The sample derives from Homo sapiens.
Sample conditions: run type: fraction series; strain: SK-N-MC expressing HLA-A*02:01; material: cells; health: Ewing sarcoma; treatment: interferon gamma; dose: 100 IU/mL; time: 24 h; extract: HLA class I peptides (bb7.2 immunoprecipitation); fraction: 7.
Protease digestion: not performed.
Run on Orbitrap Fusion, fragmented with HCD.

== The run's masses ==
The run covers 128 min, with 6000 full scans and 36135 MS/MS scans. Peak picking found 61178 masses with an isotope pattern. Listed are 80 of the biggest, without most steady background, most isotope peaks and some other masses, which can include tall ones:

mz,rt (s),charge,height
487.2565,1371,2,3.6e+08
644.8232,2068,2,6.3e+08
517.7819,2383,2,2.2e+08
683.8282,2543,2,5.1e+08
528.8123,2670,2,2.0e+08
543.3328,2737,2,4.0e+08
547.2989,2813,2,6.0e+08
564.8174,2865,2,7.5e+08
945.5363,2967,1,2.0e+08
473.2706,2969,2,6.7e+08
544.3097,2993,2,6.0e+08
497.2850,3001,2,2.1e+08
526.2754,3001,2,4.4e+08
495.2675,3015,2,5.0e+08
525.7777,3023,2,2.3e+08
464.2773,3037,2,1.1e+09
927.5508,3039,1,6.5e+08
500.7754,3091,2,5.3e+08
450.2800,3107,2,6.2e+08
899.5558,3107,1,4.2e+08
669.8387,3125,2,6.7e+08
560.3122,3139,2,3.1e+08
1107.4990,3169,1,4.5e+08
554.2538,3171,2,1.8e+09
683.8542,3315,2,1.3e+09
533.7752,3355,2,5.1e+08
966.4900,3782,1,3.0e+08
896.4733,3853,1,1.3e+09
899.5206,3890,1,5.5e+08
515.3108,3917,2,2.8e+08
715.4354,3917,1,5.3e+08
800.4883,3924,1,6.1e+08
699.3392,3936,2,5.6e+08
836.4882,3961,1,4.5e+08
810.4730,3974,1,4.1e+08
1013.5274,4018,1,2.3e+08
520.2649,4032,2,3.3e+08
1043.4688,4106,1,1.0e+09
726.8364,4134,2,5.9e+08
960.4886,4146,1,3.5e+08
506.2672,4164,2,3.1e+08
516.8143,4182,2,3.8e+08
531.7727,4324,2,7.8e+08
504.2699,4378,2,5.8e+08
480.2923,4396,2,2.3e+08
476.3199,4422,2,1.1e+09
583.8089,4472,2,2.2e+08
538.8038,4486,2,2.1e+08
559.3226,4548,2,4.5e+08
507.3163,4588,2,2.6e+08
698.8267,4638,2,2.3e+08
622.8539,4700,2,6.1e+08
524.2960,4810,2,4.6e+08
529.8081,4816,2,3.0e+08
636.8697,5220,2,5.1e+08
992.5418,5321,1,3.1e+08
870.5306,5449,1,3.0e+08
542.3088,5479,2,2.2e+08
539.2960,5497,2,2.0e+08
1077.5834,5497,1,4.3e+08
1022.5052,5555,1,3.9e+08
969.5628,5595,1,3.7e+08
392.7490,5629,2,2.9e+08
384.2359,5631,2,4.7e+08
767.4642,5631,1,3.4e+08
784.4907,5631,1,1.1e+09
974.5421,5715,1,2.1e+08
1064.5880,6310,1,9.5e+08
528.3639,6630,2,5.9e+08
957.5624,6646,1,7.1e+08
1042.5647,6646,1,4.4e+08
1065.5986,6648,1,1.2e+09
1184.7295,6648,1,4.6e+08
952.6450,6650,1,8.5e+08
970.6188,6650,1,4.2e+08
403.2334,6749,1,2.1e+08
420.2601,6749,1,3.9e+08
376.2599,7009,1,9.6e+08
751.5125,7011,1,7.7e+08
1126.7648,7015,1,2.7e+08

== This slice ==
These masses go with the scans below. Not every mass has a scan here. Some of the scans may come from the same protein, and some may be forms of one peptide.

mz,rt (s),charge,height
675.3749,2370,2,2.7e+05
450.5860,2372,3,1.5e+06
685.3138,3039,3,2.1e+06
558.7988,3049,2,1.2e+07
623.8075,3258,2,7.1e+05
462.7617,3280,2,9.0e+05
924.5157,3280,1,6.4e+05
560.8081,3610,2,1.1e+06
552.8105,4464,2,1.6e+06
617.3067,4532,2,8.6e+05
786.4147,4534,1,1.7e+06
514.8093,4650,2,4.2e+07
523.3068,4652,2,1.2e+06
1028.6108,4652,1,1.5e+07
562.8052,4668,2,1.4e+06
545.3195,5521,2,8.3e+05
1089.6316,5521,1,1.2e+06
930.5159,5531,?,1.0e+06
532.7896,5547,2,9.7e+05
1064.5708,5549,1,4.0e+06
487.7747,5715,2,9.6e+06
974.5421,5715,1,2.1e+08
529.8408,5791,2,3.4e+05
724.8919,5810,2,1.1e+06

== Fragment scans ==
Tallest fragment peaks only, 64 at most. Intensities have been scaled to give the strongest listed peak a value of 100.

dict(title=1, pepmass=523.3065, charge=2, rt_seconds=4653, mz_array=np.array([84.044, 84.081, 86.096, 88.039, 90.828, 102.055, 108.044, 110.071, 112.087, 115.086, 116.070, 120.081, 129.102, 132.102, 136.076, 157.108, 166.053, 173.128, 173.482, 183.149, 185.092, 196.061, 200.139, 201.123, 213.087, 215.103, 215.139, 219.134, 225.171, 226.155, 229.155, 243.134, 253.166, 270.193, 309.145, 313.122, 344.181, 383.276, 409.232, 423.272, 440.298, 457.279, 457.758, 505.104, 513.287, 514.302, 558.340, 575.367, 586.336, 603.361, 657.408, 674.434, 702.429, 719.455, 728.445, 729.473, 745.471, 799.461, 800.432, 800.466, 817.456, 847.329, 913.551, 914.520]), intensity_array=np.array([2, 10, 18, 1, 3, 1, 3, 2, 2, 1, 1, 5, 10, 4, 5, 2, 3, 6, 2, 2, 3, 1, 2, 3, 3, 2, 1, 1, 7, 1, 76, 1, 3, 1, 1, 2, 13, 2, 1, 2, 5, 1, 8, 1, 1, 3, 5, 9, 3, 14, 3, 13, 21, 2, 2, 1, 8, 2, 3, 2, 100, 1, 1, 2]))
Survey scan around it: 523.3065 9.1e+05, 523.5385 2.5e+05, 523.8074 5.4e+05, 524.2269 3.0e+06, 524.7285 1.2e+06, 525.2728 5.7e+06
Top candidate: RLLGYVDPL, secure, 99%
Source protein: Phosphatidylethanolamine N-methyltransferase (PEMT, Q9UBM1)
Ions assigned: y(1) 132.102 | y(2) 229.155 | y(3) 344.181 | b(2) 270.193 | b(3) 383.276 | b(4) 440.298 | b(5) 603.361 | b(6) 702.429 | b(7) 817.456 | b(7) 2+ 409.232 | b(8) 2+ 457.758 | b(2)-NH3 253.166 | b(4)-NH3 423.272 | b(5)-NH3 586.336 | b(7)-NH3 800.432 | a(5) 575.367 | a(6) 674.434 | p-H2O 2+ 514.302 | DP-CO internal 185.092 | DP internal 213.087 | VD internal 215.103 | imm(L/I) 86.096 | imm(D) 88.039 | imm(R-NH3) 112.087 | imm(Y) 136.076

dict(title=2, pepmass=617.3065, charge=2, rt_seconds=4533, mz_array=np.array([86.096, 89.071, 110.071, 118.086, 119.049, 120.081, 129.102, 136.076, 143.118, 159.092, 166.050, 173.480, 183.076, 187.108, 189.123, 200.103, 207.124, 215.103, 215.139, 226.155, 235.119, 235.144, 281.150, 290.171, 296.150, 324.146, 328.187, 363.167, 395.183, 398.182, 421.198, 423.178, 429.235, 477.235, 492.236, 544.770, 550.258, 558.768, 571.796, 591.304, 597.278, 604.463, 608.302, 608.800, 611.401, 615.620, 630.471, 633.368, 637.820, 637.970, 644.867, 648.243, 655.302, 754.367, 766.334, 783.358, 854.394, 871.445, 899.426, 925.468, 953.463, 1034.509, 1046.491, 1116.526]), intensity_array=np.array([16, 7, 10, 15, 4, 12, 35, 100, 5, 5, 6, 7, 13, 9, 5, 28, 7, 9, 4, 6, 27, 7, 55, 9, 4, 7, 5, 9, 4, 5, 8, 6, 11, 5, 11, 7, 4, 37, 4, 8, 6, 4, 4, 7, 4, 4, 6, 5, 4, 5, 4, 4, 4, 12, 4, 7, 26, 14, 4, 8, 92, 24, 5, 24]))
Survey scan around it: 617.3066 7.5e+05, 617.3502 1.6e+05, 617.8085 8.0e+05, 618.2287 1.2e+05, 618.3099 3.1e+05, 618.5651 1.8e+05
Top candidate: AQYPHWAVYV, secure, 99%
Source protein: Protein LRATD2 (LRATD2, Q96KN1)
Ions assigned: y(1) 118.086 | y(2) 281.150 | y(7) 871.445 | y(8) 1034.509 | b(2) 200.103 | b(3) 363.167 | b(5) 597.278 | b(6) 783.358 | b(7) 854.394 | b(8) 953.463 | b(8) 2+ 477.235 | b(9) 1116.526 | b(9) 2+ 558.768 | b(2)-NH3 183.076 | b(6)-NH3 766.334 | b(9)-NH3 2+ 550.258 | a(8) 925.468 | p-H2O 2+ 608.302 | PH-CO internal 207.124 | PH internal 235.119 | HW-CO internal 296.150 | HW internal 324.146 | HWA internal 395.183 | YPH internal 398.182 | PHW internal 421.198 | PHWA internal 492.236 | PHWAV internal 591.304 | PHWAVY internal 754.367 | imm(H) 110.071 | imm(Y) 136.076 | imm(W) 159.092

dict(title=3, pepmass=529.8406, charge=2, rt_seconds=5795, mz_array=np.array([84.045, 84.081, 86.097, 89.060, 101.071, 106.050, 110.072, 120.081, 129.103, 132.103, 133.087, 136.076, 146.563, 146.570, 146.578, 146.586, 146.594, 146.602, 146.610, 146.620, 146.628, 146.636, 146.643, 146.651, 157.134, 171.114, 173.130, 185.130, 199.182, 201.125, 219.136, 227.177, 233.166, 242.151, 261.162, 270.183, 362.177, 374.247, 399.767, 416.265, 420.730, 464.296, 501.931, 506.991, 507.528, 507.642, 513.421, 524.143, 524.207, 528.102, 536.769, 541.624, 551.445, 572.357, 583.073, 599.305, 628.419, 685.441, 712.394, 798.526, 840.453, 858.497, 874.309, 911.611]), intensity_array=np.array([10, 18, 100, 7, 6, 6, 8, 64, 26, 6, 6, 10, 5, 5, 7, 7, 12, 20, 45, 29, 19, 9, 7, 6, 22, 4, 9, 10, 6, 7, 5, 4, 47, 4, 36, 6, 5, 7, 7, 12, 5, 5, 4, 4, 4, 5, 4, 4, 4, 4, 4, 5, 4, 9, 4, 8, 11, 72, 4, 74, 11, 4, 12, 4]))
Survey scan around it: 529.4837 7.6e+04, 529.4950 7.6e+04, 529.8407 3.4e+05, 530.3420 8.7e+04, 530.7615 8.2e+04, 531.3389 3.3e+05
Top candidate: FLLGVLQRL, probable, 95%
Source protein: Probable ATP-dependent RNA helicase DHX34 (DHX34, Q14147)
Ions assigned: y(1) 132.103 | y(3) 416.265 | y(5) 628.419 | y(6) 685.441 | y(7) 798.526 | y(7) 2+ 399.767 | y(8) 911.611 | b(2) 261.162 | b(3) 374.247 | b(8) 2+ 464.296 | a(2) 233.166 | LG internal 171.114 | LL-CO internal 199.182 | LL internal 227.177 | LQ internal 242.151 | LGV internal 270.183 | imm(Q-NH3) 84.045 | imm(L/I) 86.097 | imm(Q) 101.071 | imm(F) 120.081

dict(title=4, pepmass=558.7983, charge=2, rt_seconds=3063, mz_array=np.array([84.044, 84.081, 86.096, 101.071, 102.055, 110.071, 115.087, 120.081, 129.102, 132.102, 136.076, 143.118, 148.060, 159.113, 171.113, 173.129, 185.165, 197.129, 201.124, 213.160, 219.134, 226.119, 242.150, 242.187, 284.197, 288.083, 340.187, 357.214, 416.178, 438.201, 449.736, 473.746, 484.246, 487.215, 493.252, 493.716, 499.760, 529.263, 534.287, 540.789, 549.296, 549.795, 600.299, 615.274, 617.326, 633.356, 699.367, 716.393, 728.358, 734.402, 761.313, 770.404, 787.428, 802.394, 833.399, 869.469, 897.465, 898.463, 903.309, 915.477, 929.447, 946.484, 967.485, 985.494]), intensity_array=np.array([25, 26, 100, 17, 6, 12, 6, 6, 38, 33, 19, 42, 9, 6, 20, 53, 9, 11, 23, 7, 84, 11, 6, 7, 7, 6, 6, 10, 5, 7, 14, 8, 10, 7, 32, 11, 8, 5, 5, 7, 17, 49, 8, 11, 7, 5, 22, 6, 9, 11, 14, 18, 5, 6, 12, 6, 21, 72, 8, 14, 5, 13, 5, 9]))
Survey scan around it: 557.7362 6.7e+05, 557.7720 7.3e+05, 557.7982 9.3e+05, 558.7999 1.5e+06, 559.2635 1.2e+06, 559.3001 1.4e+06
Top candidate: GLLKDGDAQSL, secure, 99%
Source protein: Ubiquitin carboxyl-terminal hydrolase 15 (USP15, Q9Y4E8)
Ions assigned: y(1) 132.102 | y(2) 219.134 | y(8) 833.399 | y(9) 946.484 | y(9) 2+ 473.746 | b(2) 171.113 | b(3) 284.197 | b(7) 699.367 | b(8) 770.404 | b(9) 898.463 | b(9) 2+ 449.736 | b(10) 985.494 | b(10) 2+ 493.252 | y(2)-H2O 201.124 | b(10)-H2O 967.485 | b(10)-H2O 2+ 484.246 | a(2) 143.118 | p-H2O 2+ 549.795 | LK internal 242.187 | DGD internal 288.083 | LKD internal 357.214 | KDGD internal 416.178 | imm(Q-NH3) 84.044 | imm(K-NH3) 84.081 | imm(L/I) 86.096 | imm(Q) 101.071

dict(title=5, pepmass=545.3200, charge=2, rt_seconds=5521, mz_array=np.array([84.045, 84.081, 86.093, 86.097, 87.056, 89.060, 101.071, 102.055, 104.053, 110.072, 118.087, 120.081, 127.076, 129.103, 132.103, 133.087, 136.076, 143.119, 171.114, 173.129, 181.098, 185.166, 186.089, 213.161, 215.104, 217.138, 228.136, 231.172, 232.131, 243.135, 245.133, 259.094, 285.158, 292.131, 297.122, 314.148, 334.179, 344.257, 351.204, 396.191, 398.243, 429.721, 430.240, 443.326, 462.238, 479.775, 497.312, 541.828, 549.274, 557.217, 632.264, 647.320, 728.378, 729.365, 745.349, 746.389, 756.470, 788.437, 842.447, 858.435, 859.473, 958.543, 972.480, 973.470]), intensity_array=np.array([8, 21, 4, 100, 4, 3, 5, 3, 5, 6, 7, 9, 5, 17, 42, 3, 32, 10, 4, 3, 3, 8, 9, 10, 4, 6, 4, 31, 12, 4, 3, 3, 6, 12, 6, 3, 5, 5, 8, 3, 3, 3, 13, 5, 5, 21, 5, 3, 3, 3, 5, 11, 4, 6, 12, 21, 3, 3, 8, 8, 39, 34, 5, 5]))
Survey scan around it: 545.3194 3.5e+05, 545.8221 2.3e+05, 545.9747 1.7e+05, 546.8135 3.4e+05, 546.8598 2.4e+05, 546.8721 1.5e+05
Top candidate: GLYQGQVLVI, secure, 99%
Source protein: Ubiquitin carboxyl-terminal hydrolase 15 (USP15, Q9Y4E8) (or a close relative)
Ions assigned: y(1) 132.103 | y(2) 231.172 | y(3) 344.257 | y(4) 443.326 | y(7) 756.470 | b(2) 171.114 | b(3) 334.179 | b(4) 462.238 | b(6) 647.320 | b(7) 746.389 | b(8) 859.473 | b(9) 958.543 | y(2)-H2O 213.161 | b(7)-H2O 728.378 | b(7)-NH3 729.365 | b(8)-NH3 842.447 | a(2) 143.119 | QG internal 186.089 | QV internal 228.136 | GQV internal 285.158 | YQ internal 292.131 | QGQ internal 314.148 | GQVL internal 398.243 | imm(Q-NH3) 84.045 | imm(L/I) 86.097 | imm(Q) 101.071 | imm(Y) 136.076
Probable co-eluting peptide: MLEEELLNV (2+, m/z 545.28): y(1) 118.087 | y(2) 232.131 | b(2) 245.133 | b(5) 632.264 | b(6) 745.349 | b(7) 858.435 | b(8) 972.480

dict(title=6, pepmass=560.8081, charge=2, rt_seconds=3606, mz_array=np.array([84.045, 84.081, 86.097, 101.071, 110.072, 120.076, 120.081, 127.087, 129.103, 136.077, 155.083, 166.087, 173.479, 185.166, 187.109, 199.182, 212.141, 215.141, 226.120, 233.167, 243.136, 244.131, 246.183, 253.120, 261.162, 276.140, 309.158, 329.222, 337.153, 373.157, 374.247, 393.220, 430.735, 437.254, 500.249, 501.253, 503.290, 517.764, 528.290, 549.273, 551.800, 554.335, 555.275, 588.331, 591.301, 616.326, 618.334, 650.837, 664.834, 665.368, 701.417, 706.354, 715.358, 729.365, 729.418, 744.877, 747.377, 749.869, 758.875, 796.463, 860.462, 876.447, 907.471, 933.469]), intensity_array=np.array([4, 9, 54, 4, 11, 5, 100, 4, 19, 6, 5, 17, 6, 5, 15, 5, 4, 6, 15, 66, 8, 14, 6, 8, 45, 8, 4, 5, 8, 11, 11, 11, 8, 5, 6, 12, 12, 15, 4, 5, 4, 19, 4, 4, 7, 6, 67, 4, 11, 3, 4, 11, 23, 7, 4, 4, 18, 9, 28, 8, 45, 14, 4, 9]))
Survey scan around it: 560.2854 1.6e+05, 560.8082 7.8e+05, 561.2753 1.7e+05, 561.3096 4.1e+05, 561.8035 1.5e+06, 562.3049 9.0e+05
Top candidate: FLLEPQM[Oxidation]KV, secure, 99%
Source protein: Secreted and transmembrane protein 1 (SECTM1, Q8WVN6)
Ions assigned: y(2) 246.183 | y(3) 393.220 | y(5) 618.334 | y(6) 747.377 | y(7) 860.462 | y(7) 2+ 430.735 | b(2) 261.162 | b(3) 374.247 | b(4) 503.290 | y(3)-CH4SO 329.222 | y(5)-CH4SO 554.335 | y(6)-H2O 729.365 | y(7)-CH4SO 796.463 | a(2) 233.167 | LE-CO internal 215.141 | PQ internal 226.120 | LE internal 243.136 | M[Oxidation]K internal 276.140 | PQM[Oxidation] internal 373.157 | PQM[Oxidation]K internal 501.253 | imm(E-H2O) 84.045 | imm(K-NH3) 84.081 | imm(L/I) 86.097 | imm(Q) 101.071 | imm(F) 120.081

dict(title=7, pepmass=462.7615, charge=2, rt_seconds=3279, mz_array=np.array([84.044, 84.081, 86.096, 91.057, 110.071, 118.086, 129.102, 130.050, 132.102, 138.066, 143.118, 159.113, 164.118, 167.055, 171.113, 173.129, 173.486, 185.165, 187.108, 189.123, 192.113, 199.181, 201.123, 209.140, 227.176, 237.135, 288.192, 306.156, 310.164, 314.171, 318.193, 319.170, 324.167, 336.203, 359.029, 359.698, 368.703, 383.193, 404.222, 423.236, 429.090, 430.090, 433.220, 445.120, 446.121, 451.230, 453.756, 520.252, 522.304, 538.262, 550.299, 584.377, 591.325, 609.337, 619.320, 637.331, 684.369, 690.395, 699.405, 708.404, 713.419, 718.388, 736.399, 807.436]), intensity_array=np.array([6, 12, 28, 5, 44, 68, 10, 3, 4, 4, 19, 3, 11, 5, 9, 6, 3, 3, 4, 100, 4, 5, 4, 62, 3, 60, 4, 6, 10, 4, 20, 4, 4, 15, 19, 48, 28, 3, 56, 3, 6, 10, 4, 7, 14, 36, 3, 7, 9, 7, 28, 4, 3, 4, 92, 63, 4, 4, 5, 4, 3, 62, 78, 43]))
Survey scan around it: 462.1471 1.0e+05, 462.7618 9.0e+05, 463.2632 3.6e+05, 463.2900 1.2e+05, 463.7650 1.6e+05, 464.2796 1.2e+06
Top candidate: HVVDVSVAV, secure, 99%
Source protein: Dihydrolipoyllysine-residue acetyltransferase component of pyruvate dehydrogenase complex, mitochondrial (DLAT, P10515)
Ions assigned: y(1) 118.086 | y(2) 189.123 | y(3) 288.192 | b(2) 237.135 | b(3) 336.203 | b(4) 451.230 | b(5) 550.299 | b(6) 637.331 | b(6) 2+ 319.170 | b(7) 736.399 | b(7) 2+ 368.703 | b(8) 807.436 | b(8) 2+ 404.222 | y(2)-H2O 171.113 | b(3)-H2O 318.193 | b(4)-H2O 433.220 | b(6)-H2O 619.320 | b(6)-H2O 2+ 310.164 | b(7)-H2O 718.388 | b(7)-H2O 2+ 359.698 | a(2) 209.140 | a(4) 423.236 | a(5) 522.304 | a(6) 609.337 | a(7) 708.404 | p-H2O 2+ 453.756 | VS-CO internal 159.113 | VS internal 187.108 | VVD internal 314.171 | imm(H) 110.071

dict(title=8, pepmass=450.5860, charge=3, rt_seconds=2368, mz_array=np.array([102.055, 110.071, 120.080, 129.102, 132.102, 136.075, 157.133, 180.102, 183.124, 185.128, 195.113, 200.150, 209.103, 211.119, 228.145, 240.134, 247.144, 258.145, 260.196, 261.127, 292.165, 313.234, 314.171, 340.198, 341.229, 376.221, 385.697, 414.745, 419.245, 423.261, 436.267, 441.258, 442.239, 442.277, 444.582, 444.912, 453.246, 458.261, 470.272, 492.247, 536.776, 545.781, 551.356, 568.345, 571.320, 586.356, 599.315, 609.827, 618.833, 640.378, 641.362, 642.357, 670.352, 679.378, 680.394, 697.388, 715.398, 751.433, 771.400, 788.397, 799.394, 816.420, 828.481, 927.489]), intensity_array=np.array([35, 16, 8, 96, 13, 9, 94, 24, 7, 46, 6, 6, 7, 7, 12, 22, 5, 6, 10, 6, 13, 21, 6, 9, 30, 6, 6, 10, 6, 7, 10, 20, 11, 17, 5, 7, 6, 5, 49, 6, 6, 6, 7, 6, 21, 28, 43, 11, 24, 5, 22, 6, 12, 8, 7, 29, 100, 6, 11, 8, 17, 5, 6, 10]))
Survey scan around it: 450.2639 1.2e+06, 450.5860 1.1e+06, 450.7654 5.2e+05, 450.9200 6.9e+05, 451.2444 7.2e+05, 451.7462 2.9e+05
Top candidate: RALEEAEKYKL, secure, 99%
Source protein: Testis-expressed protein 9 (TEX9, Q8N6V9)
Ions assigned: y(1) 132.102 | y(2) 260.196 | y(3) 423.261 | y(4) 551.356 | y(5) 680.394 | y(6) 751.433 | y(6) 2+ 376.221 | b(2) 228.145 | b(3) 341.229 | b(4) 470.272 | b(5) 599.315 | b(6) 670.352 | b(7) 799.394 | b(8) 927.489 | b(9) 2+ 545.781 | b(10) 2+ 609.827 | b(2)-NH3 211.119 | b(4)-NH3 453.246 | b(9)-H2O 2+ 536.776 | a(2) 200.150 | a(3) 313.234 | a(4) 442.277 | a(5) 571.320 | a(6) 642.357 | a(7) 771.400 | p-H2O 3+ 444.582 | p-NH3 3+ 444.912 | ALE internal 314.171 | AEKY internal 492.247 | imm(E) 102.055 | imm(Y) 136.075

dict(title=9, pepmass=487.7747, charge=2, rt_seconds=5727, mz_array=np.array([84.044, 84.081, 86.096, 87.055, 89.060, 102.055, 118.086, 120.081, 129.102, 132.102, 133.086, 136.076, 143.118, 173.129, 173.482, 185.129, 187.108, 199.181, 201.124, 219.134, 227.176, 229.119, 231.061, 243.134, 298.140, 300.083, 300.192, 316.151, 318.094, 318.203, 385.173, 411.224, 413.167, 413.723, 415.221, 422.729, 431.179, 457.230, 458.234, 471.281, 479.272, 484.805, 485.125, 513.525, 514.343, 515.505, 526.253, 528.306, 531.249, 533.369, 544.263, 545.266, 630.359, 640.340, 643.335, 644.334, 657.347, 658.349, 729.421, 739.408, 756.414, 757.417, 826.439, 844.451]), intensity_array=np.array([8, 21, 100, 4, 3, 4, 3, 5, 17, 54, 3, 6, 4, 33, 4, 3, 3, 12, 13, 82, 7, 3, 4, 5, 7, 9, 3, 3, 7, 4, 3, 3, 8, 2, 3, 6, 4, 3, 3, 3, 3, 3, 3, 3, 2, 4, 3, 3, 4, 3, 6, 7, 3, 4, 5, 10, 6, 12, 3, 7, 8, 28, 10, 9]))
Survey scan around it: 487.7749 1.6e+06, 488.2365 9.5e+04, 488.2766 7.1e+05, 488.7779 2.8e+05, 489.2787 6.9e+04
Top candidate: LLDDSLVSI, secure, 99%
Source protein: Peroxiredoxin-5, mitochondrial (PRDX5, P30044)
Ions assigned: y(1) 132.102 | y(2) 219.134 | y(3) 318.203 | b(2) 227.176 | b(4) 457.230 | b(5) 544.263 | b(6) 657.347 | b(7) 756.414 | y(2)-H2O 201.124 | y(3)-H2O 300.192 | b(5)-H2O 526.253 | a(2) 199.181 | VS internal 187.108 | LD internal 229.119 | DD internal 231.061 | DSL-H2O internal 298.140 | DDS-H2O internal 300.083 | DSL internal 316.151 | DDS internal 318.094 | DSLV internal 415.221 | LDDS internal 431.179 | imm(L/I) 86.096

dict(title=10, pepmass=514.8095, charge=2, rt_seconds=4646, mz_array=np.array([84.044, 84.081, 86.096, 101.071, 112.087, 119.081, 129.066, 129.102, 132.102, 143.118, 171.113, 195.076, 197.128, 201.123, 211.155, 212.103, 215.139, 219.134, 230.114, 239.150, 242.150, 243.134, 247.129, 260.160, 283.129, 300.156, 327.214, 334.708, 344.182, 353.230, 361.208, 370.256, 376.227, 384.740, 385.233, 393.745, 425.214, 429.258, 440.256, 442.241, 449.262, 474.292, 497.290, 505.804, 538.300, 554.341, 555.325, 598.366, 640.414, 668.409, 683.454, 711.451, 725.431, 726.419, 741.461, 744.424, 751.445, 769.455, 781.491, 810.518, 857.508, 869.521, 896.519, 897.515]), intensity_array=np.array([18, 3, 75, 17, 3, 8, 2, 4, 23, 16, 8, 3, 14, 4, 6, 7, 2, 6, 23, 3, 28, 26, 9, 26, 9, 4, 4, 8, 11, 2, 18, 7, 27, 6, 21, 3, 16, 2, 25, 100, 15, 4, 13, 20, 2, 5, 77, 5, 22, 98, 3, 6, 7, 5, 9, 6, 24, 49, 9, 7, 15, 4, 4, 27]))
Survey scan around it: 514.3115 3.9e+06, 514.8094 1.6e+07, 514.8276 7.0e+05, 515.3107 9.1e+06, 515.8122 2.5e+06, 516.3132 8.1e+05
Top candidate: RVADILTQL, secure, 99%
Source protein: Apoptosis inhibitor 5 (API5, Q9BZZ5)
Ions assigned: y(1) 132.102 | y(2) 260.160 | y(3) 361.208 | y(4) 474.292 | b(3) 327.214 | b(4) 442.241 | b(5) 555.325 | b(6) 668.409 | b(6) 2+ 334.708 | b(7) 769.455 | b(7) 2+ 385.233 | b(8) 897.515 | b(8) 2+ 449.262 | y(2)-H2O 242.150 | y(2)-NH3 243.134 | y(3)-NH3 344.182 | b(2)-NH3 239.150 | b(4)-NH3 425.214 | b(5)-NH3 538.300 | b(7)-H2O 751.445 | b(7)-H2O 2+ 376.227 | b(8)-H2O 2+ 440.256 | a(6) 640.414 | a(7) 741.461 | a(8) 869.521 | p-H2O 2+ 505.804 | VA-CO internal 143.118 | VA internal 171.113 | LT-H2O internal 197.128 | TQ-H2O internal 212.103 | LT internal 215.139 | TQ internal 230.114 | ADI internal 300.156 | imm(Q-NH3) 84.044 | imm(L/I) 86.096 | imm(Q) 101.071 | imm(R-NH3) 112.087

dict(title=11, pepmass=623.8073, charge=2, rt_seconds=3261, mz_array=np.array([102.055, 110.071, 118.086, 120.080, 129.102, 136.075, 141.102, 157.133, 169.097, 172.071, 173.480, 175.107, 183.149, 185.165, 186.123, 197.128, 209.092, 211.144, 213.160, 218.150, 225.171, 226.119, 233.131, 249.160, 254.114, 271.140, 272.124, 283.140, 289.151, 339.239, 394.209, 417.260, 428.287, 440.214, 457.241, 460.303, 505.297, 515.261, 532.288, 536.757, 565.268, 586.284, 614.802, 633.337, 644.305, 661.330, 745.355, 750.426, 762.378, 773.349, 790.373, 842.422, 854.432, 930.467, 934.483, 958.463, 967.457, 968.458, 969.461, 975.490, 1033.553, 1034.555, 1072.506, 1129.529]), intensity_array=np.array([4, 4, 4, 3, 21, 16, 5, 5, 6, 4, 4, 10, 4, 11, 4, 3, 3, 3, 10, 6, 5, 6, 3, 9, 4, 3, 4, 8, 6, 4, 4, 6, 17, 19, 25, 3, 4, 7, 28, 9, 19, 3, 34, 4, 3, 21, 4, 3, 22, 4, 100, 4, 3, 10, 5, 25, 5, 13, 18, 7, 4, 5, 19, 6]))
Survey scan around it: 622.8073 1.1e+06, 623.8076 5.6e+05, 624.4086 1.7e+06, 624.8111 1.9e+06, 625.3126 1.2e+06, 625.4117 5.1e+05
Top candidate: RIFDEEPANGV, secure, 99%
Source protein: Zinc finger protein 180 (ZNF180, Q9UJW8)
Ions assigned: y(1) 118.086 | y(2) 175.107 | y(3) 289.151 | y(5) 457.241 | y(6) 586.284 | b(3) 417.260 | b(4) 532.288 | b(5) 661.330 | b(6) 790.373 | b(8) 958.463 | b(9) 1072.506 | b(9) 2+ 536.757 | b(10) 1129.529 | b(10) 2+ 565.268 | y(3)-H2O 271.140 | y(3)-NH3 272.124 | y(5)-NH3 440.214 | b(4)-NH3 515.261 | b(5)-NH3 644.305 | b(6)-NH3 773.349 | a(5) 633.337 | a(6) 762.378 | a(8) 930.467 | p-H2O 2+ 614.802 | PA-CO internal 141.102 | PA internal 169.097 | NG internal 172.071 | PAN internal 283.140 | imm(E) 102.055 | imm(F) 120.080

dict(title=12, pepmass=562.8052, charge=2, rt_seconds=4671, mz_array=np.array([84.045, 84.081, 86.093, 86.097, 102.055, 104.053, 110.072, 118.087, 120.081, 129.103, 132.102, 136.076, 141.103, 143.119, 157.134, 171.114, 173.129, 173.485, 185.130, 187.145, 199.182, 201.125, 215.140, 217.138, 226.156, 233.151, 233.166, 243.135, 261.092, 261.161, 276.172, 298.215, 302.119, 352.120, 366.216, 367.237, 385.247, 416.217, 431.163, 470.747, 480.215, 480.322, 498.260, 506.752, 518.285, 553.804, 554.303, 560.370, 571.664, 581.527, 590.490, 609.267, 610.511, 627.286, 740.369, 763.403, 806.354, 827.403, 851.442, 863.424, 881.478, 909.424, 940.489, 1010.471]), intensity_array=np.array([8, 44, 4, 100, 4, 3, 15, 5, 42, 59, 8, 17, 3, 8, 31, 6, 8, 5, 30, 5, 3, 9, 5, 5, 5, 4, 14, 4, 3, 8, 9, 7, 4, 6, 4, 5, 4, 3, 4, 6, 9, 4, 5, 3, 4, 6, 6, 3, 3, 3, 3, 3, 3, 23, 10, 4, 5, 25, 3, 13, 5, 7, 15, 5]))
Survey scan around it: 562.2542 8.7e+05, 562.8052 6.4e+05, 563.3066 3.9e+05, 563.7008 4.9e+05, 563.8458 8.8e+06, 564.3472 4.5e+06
Top candidate: ALLSIFKM[Oxidation]DA, secure, 99%
Source protein: Apoptosis inhibitor 5 (API5, Q9BZZ5)
Ions assigned: y(3) 352.120 | y(4) 480.215 | y(5) 627.286 | y(6) 740.369 | y(7) 827.403 | y(8) 940.489 | y(8) 2+ 470.747 | b(2) 185.130 | b(3) 298.215 | b(4) 385.247 | b(9) 2+ 518.285 | y(4)-CH4SO 416.217 | y(7)-CH4SO 763.403 | b(4)-H2O 367.237 | b(5)-H2O 480.322 | a(2) 157.134 | p-H2O 2+ 553.804 | LS-CO internal 173.129 | LS internal 201.125 | IF-CO internal 233.166 | IF internal 261.161 | FK internal 276.172 | imm(K-NH3) 84.081 | imm(L/I) 86.097 | imm(M) 104.053 | imm(F) 120.081 | p-H2O 2+ M+1 554.303

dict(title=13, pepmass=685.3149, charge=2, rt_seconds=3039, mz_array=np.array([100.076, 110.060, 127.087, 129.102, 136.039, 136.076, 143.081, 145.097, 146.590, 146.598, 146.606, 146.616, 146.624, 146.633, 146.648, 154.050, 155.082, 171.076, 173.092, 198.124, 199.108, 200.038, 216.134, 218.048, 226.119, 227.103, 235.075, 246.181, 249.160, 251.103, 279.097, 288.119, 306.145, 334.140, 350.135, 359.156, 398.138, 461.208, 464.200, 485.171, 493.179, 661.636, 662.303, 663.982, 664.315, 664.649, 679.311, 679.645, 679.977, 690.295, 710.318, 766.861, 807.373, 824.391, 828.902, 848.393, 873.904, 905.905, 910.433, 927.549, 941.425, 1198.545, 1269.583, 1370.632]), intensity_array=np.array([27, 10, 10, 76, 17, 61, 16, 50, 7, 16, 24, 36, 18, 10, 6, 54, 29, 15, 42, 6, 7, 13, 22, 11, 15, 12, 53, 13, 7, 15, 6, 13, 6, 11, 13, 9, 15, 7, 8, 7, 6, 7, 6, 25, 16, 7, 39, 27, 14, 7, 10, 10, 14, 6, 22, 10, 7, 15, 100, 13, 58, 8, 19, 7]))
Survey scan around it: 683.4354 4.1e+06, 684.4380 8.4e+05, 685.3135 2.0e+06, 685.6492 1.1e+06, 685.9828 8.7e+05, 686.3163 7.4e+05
Top candidate: none found

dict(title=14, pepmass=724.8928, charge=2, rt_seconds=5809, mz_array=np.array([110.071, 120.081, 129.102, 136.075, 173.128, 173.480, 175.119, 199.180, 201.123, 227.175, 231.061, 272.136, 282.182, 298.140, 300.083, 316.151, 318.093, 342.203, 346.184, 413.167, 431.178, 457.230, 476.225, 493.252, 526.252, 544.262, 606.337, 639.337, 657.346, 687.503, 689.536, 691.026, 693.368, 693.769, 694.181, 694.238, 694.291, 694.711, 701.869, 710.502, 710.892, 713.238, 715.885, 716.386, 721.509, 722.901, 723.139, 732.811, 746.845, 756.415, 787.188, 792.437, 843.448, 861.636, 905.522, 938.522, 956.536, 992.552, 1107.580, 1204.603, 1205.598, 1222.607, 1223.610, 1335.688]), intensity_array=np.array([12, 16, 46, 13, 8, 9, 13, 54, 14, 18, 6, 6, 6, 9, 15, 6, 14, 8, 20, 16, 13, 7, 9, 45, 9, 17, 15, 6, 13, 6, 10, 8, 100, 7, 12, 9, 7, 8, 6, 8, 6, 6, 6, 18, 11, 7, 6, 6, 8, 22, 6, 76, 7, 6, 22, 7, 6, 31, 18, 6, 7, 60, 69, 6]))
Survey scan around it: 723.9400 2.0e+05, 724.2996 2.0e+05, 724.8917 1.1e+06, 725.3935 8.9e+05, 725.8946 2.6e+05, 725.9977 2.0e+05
Against scan 9, the neutral mass is about 474.24 Da heavier. The peaks in common include that scan's b(2), b(4), b(5), b(6) and b(7). Shifted by that mass: scan 9's y(1) to 606.337 (y(5) here), y(2) to 693.368 (y(6) here), y(3) to 792.437 (y(7) here).
Top candidate: LLDDSLVSIFGNR, secure, 99%
Source protein: Peroxiredoxin-5, mitochondrial (PRDX5, P30044)
Ions assigned: y(1) 175.119 | y(3) 346.184 | y(4) 493.252 | y(5) 606.337 | y(6) 693.368 | y(7) 792.437 | y(8) 905.522 | y(9) 992.552 | y(10) 1107.580 | y(11) 1222.607 | y(12) 1335.688 | b(2) 227.175 | b(3) 342.203 | b(4) 457.230 | b(5) 544.262 | b(6) 657.346 | b(7) 756.415 | b(8) 843.448 | b(9) 956.536 | y(2)-NH3 272.136 | y(4)-NH3 476.225 | y(11)-H2O 1204.603 | b(5)-H2O 526.252 | b(6)-H2O 639.337 | b(9)-H2O 938.522 | a(2) 199.180 | p-H2O 2+ 715.885 | SL-CO internal 173.128 | SL internal 201.123 | DD internal 231.061 | DSL-H2O internal 298.140 | DDS-H2O internal 300.083 | DSL internal 316.151 | DDS internal 318.093 | LDDS internal 431.178 | imm(F) 120.081 | y(11)-H2O M+1 1205.598 | y(11) M+1 1223.610

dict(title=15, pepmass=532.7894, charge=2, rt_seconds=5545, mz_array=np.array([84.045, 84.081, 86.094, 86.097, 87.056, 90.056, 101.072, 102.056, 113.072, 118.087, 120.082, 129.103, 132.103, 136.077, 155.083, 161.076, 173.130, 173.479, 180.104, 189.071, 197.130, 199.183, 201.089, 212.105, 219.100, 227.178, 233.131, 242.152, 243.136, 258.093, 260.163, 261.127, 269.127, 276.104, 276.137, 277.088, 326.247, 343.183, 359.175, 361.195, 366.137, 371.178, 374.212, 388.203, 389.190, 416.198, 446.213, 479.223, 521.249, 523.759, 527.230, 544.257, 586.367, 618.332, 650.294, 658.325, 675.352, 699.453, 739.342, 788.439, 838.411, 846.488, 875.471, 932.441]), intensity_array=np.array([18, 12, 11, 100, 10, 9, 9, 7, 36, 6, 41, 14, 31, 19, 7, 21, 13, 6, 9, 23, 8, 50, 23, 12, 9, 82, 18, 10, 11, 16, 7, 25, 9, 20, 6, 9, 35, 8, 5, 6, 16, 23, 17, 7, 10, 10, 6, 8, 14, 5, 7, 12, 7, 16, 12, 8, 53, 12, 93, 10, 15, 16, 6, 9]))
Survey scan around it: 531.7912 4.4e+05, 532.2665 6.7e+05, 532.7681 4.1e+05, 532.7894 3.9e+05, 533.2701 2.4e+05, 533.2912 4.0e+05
Top candidate: LLVPYLM[Oxidation]EA, secure, 99%
Source protein: Hydroxyacyl-coenzyme A dehydrogenase, mitochondrial (HADH, Q16836)
Ions assigned: y(1) 90.056 | y(2) 219.100 | y(3) 366.137 | y(4) 479.223 | y(6) 739.342 | y(7) 838.411 | b(2) 227.178 | b(3) 326.247 | b(5) 586.367 | b(6) 699.453 | b(7) 846.488 | y(2)-H2O 201.089 | a(2) 199.183 | VP internal 197.130 | PY-CO internal 233.131 | PY internal 261.127 | M[Oxidation]E internal 277.088 | PYL internal 374.212 | PYLM[Oxidation] internal 521.249 | PYLM[Oxidation]E internal 650.294 | imm(E-H2O) 84.045 | imm(L/I) 86.097 | imm(E) 102.056 | imm(Y) 136.077

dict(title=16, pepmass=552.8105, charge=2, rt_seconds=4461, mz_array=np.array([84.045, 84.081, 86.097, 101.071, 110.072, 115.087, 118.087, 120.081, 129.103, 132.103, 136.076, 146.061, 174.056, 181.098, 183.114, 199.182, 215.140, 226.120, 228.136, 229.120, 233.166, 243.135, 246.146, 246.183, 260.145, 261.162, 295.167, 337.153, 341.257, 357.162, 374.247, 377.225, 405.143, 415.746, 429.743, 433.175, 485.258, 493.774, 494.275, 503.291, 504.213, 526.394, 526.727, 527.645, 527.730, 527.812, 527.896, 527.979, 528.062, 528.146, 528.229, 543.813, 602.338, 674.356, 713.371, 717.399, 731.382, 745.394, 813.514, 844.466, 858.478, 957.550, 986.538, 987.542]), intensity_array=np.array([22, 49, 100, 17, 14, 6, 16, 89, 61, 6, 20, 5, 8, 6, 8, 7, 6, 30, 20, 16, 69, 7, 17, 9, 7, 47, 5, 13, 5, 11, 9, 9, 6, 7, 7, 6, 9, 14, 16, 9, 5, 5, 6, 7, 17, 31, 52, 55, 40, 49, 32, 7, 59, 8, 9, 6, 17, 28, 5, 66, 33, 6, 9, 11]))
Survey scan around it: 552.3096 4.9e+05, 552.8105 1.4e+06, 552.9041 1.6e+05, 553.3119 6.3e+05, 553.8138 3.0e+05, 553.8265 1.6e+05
Against scan 6, the neutral mass is about 16.00 Da lighter. The peaks in common include that scan's b(2), b(3), b(4) and y(2). Shifted by that mass: scan 6's y(3) to 377.225, y(5) to 602.338, y(6) to 731.382, y(7) to 844.466.
Top candidate: FLLEPQMKV, secure, 99%
Source protein: Secreted and transmembrane protein 1 (SECTM1, Q8WVN6)
Ions assigned: y(1) 118.087 | y(2) 246.183 | y(3) 377.225 | y(5) 602.338 | y(6) 731.382 | y(7) 844.466 | y(8) 957.550 | b(2) 261.162 | b(3) 374.247 | b(4) 503.291 | b(8) 987.542 | b(8) 2+ 494.275 | y(6)-H2O 713.371 | a(2) 233.166 | p-H2O 2+ 543.813 | LE-CO internal 215.140 | PQ internal 226.120 | LE internal 243.135 | MK internal 260.145 | PQM internal 357.162 | PQMK internal 485.258 | imm(E-H2O) 84.045 | imm(K-NH3) 84.081 | imm(L/I) 86.097 | imm(Q) 101.071 | imm(F) 120.081

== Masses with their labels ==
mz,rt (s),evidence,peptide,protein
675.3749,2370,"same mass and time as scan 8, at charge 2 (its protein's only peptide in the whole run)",RALEEAEKYKL,TEX9 (rests on one peptide)
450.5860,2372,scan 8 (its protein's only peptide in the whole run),RALEEAEKYKL,TEX9 (rests on one peptide)
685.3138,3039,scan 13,unlabelled,-
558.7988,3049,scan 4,GLLKDGDAQSL,USP15
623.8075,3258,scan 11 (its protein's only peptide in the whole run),RIFDEEPANGV,ZNF180 (rests on one peptide)
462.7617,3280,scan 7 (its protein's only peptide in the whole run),HVVDVSVAV,DLAT (rests on one peptide)
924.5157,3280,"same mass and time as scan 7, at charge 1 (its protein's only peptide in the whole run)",HVVDVSVAV,DLAT (rests on one peptide)
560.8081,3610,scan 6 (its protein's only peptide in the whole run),FLLEPQM[Oxidation]KV,SECTM1 (rests on one peptide)
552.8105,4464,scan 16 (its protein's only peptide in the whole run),FLLEPQMKV,SECTM1 (rests on one peptide)
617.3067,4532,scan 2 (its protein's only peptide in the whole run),AQYPHWAVYV,LRATD2 (rests on one peptide)
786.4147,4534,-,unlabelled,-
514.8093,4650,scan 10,RVADILTQL,API5
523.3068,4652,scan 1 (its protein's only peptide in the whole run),RLLGYVDPL,PEMT (rests on one peptide)
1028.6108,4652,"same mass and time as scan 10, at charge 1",RVADILTQL,API5
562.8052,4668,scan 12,ALLSIFKM[Oxidation]DA,API5
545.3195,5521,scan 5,GLYQGQVLVI,USP15 (or a close relative)
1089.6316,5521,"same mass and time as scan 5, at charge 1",GLYQGQVLVI,USP15 (or a close relative)
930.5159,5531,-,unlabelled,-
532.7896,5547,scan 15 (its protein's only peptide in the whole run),LLVPYLM[Oxidation]EA,HADH (rests on one peptide)
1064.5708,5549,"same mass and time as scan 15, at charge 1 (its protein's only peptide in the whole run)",LLVPYLM[Oxidation]EA,HADH (rests on one peptide)
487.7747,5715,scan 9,LLDDSLVSI,PRDX5
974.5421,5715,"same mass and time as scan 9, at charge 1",LLDDSLVSI,PRDX5
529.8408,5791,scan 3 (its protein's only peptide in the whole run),FLLGVLQRL,DHX34 (rests on one peptide)
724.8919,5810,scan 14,LLDDSLVSIFGNR,PRDX5

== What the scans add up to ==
- Scans 4 and 5: 2 peptides of Ubiquitin carboxyl-terminal hydrolase 15 (USP15, Q9Y4E8). These scans cover residues 69-79 and 202-211 of its 981 residues. 1 of the peptides could also come from a close relative.
- Scans 9 and 14: 2 peptides of Peroxiredoxin-5, mitochondrial (PRDX5, P30044). These scans cover residues 164-176 of its 214 residues.
- Scans 10 and 12: 2 peptides of Apoptosis inhibitor 5 (API5, Q9BZZ5). These scans cover residues 97-105 and 120-129 of its 524 residues.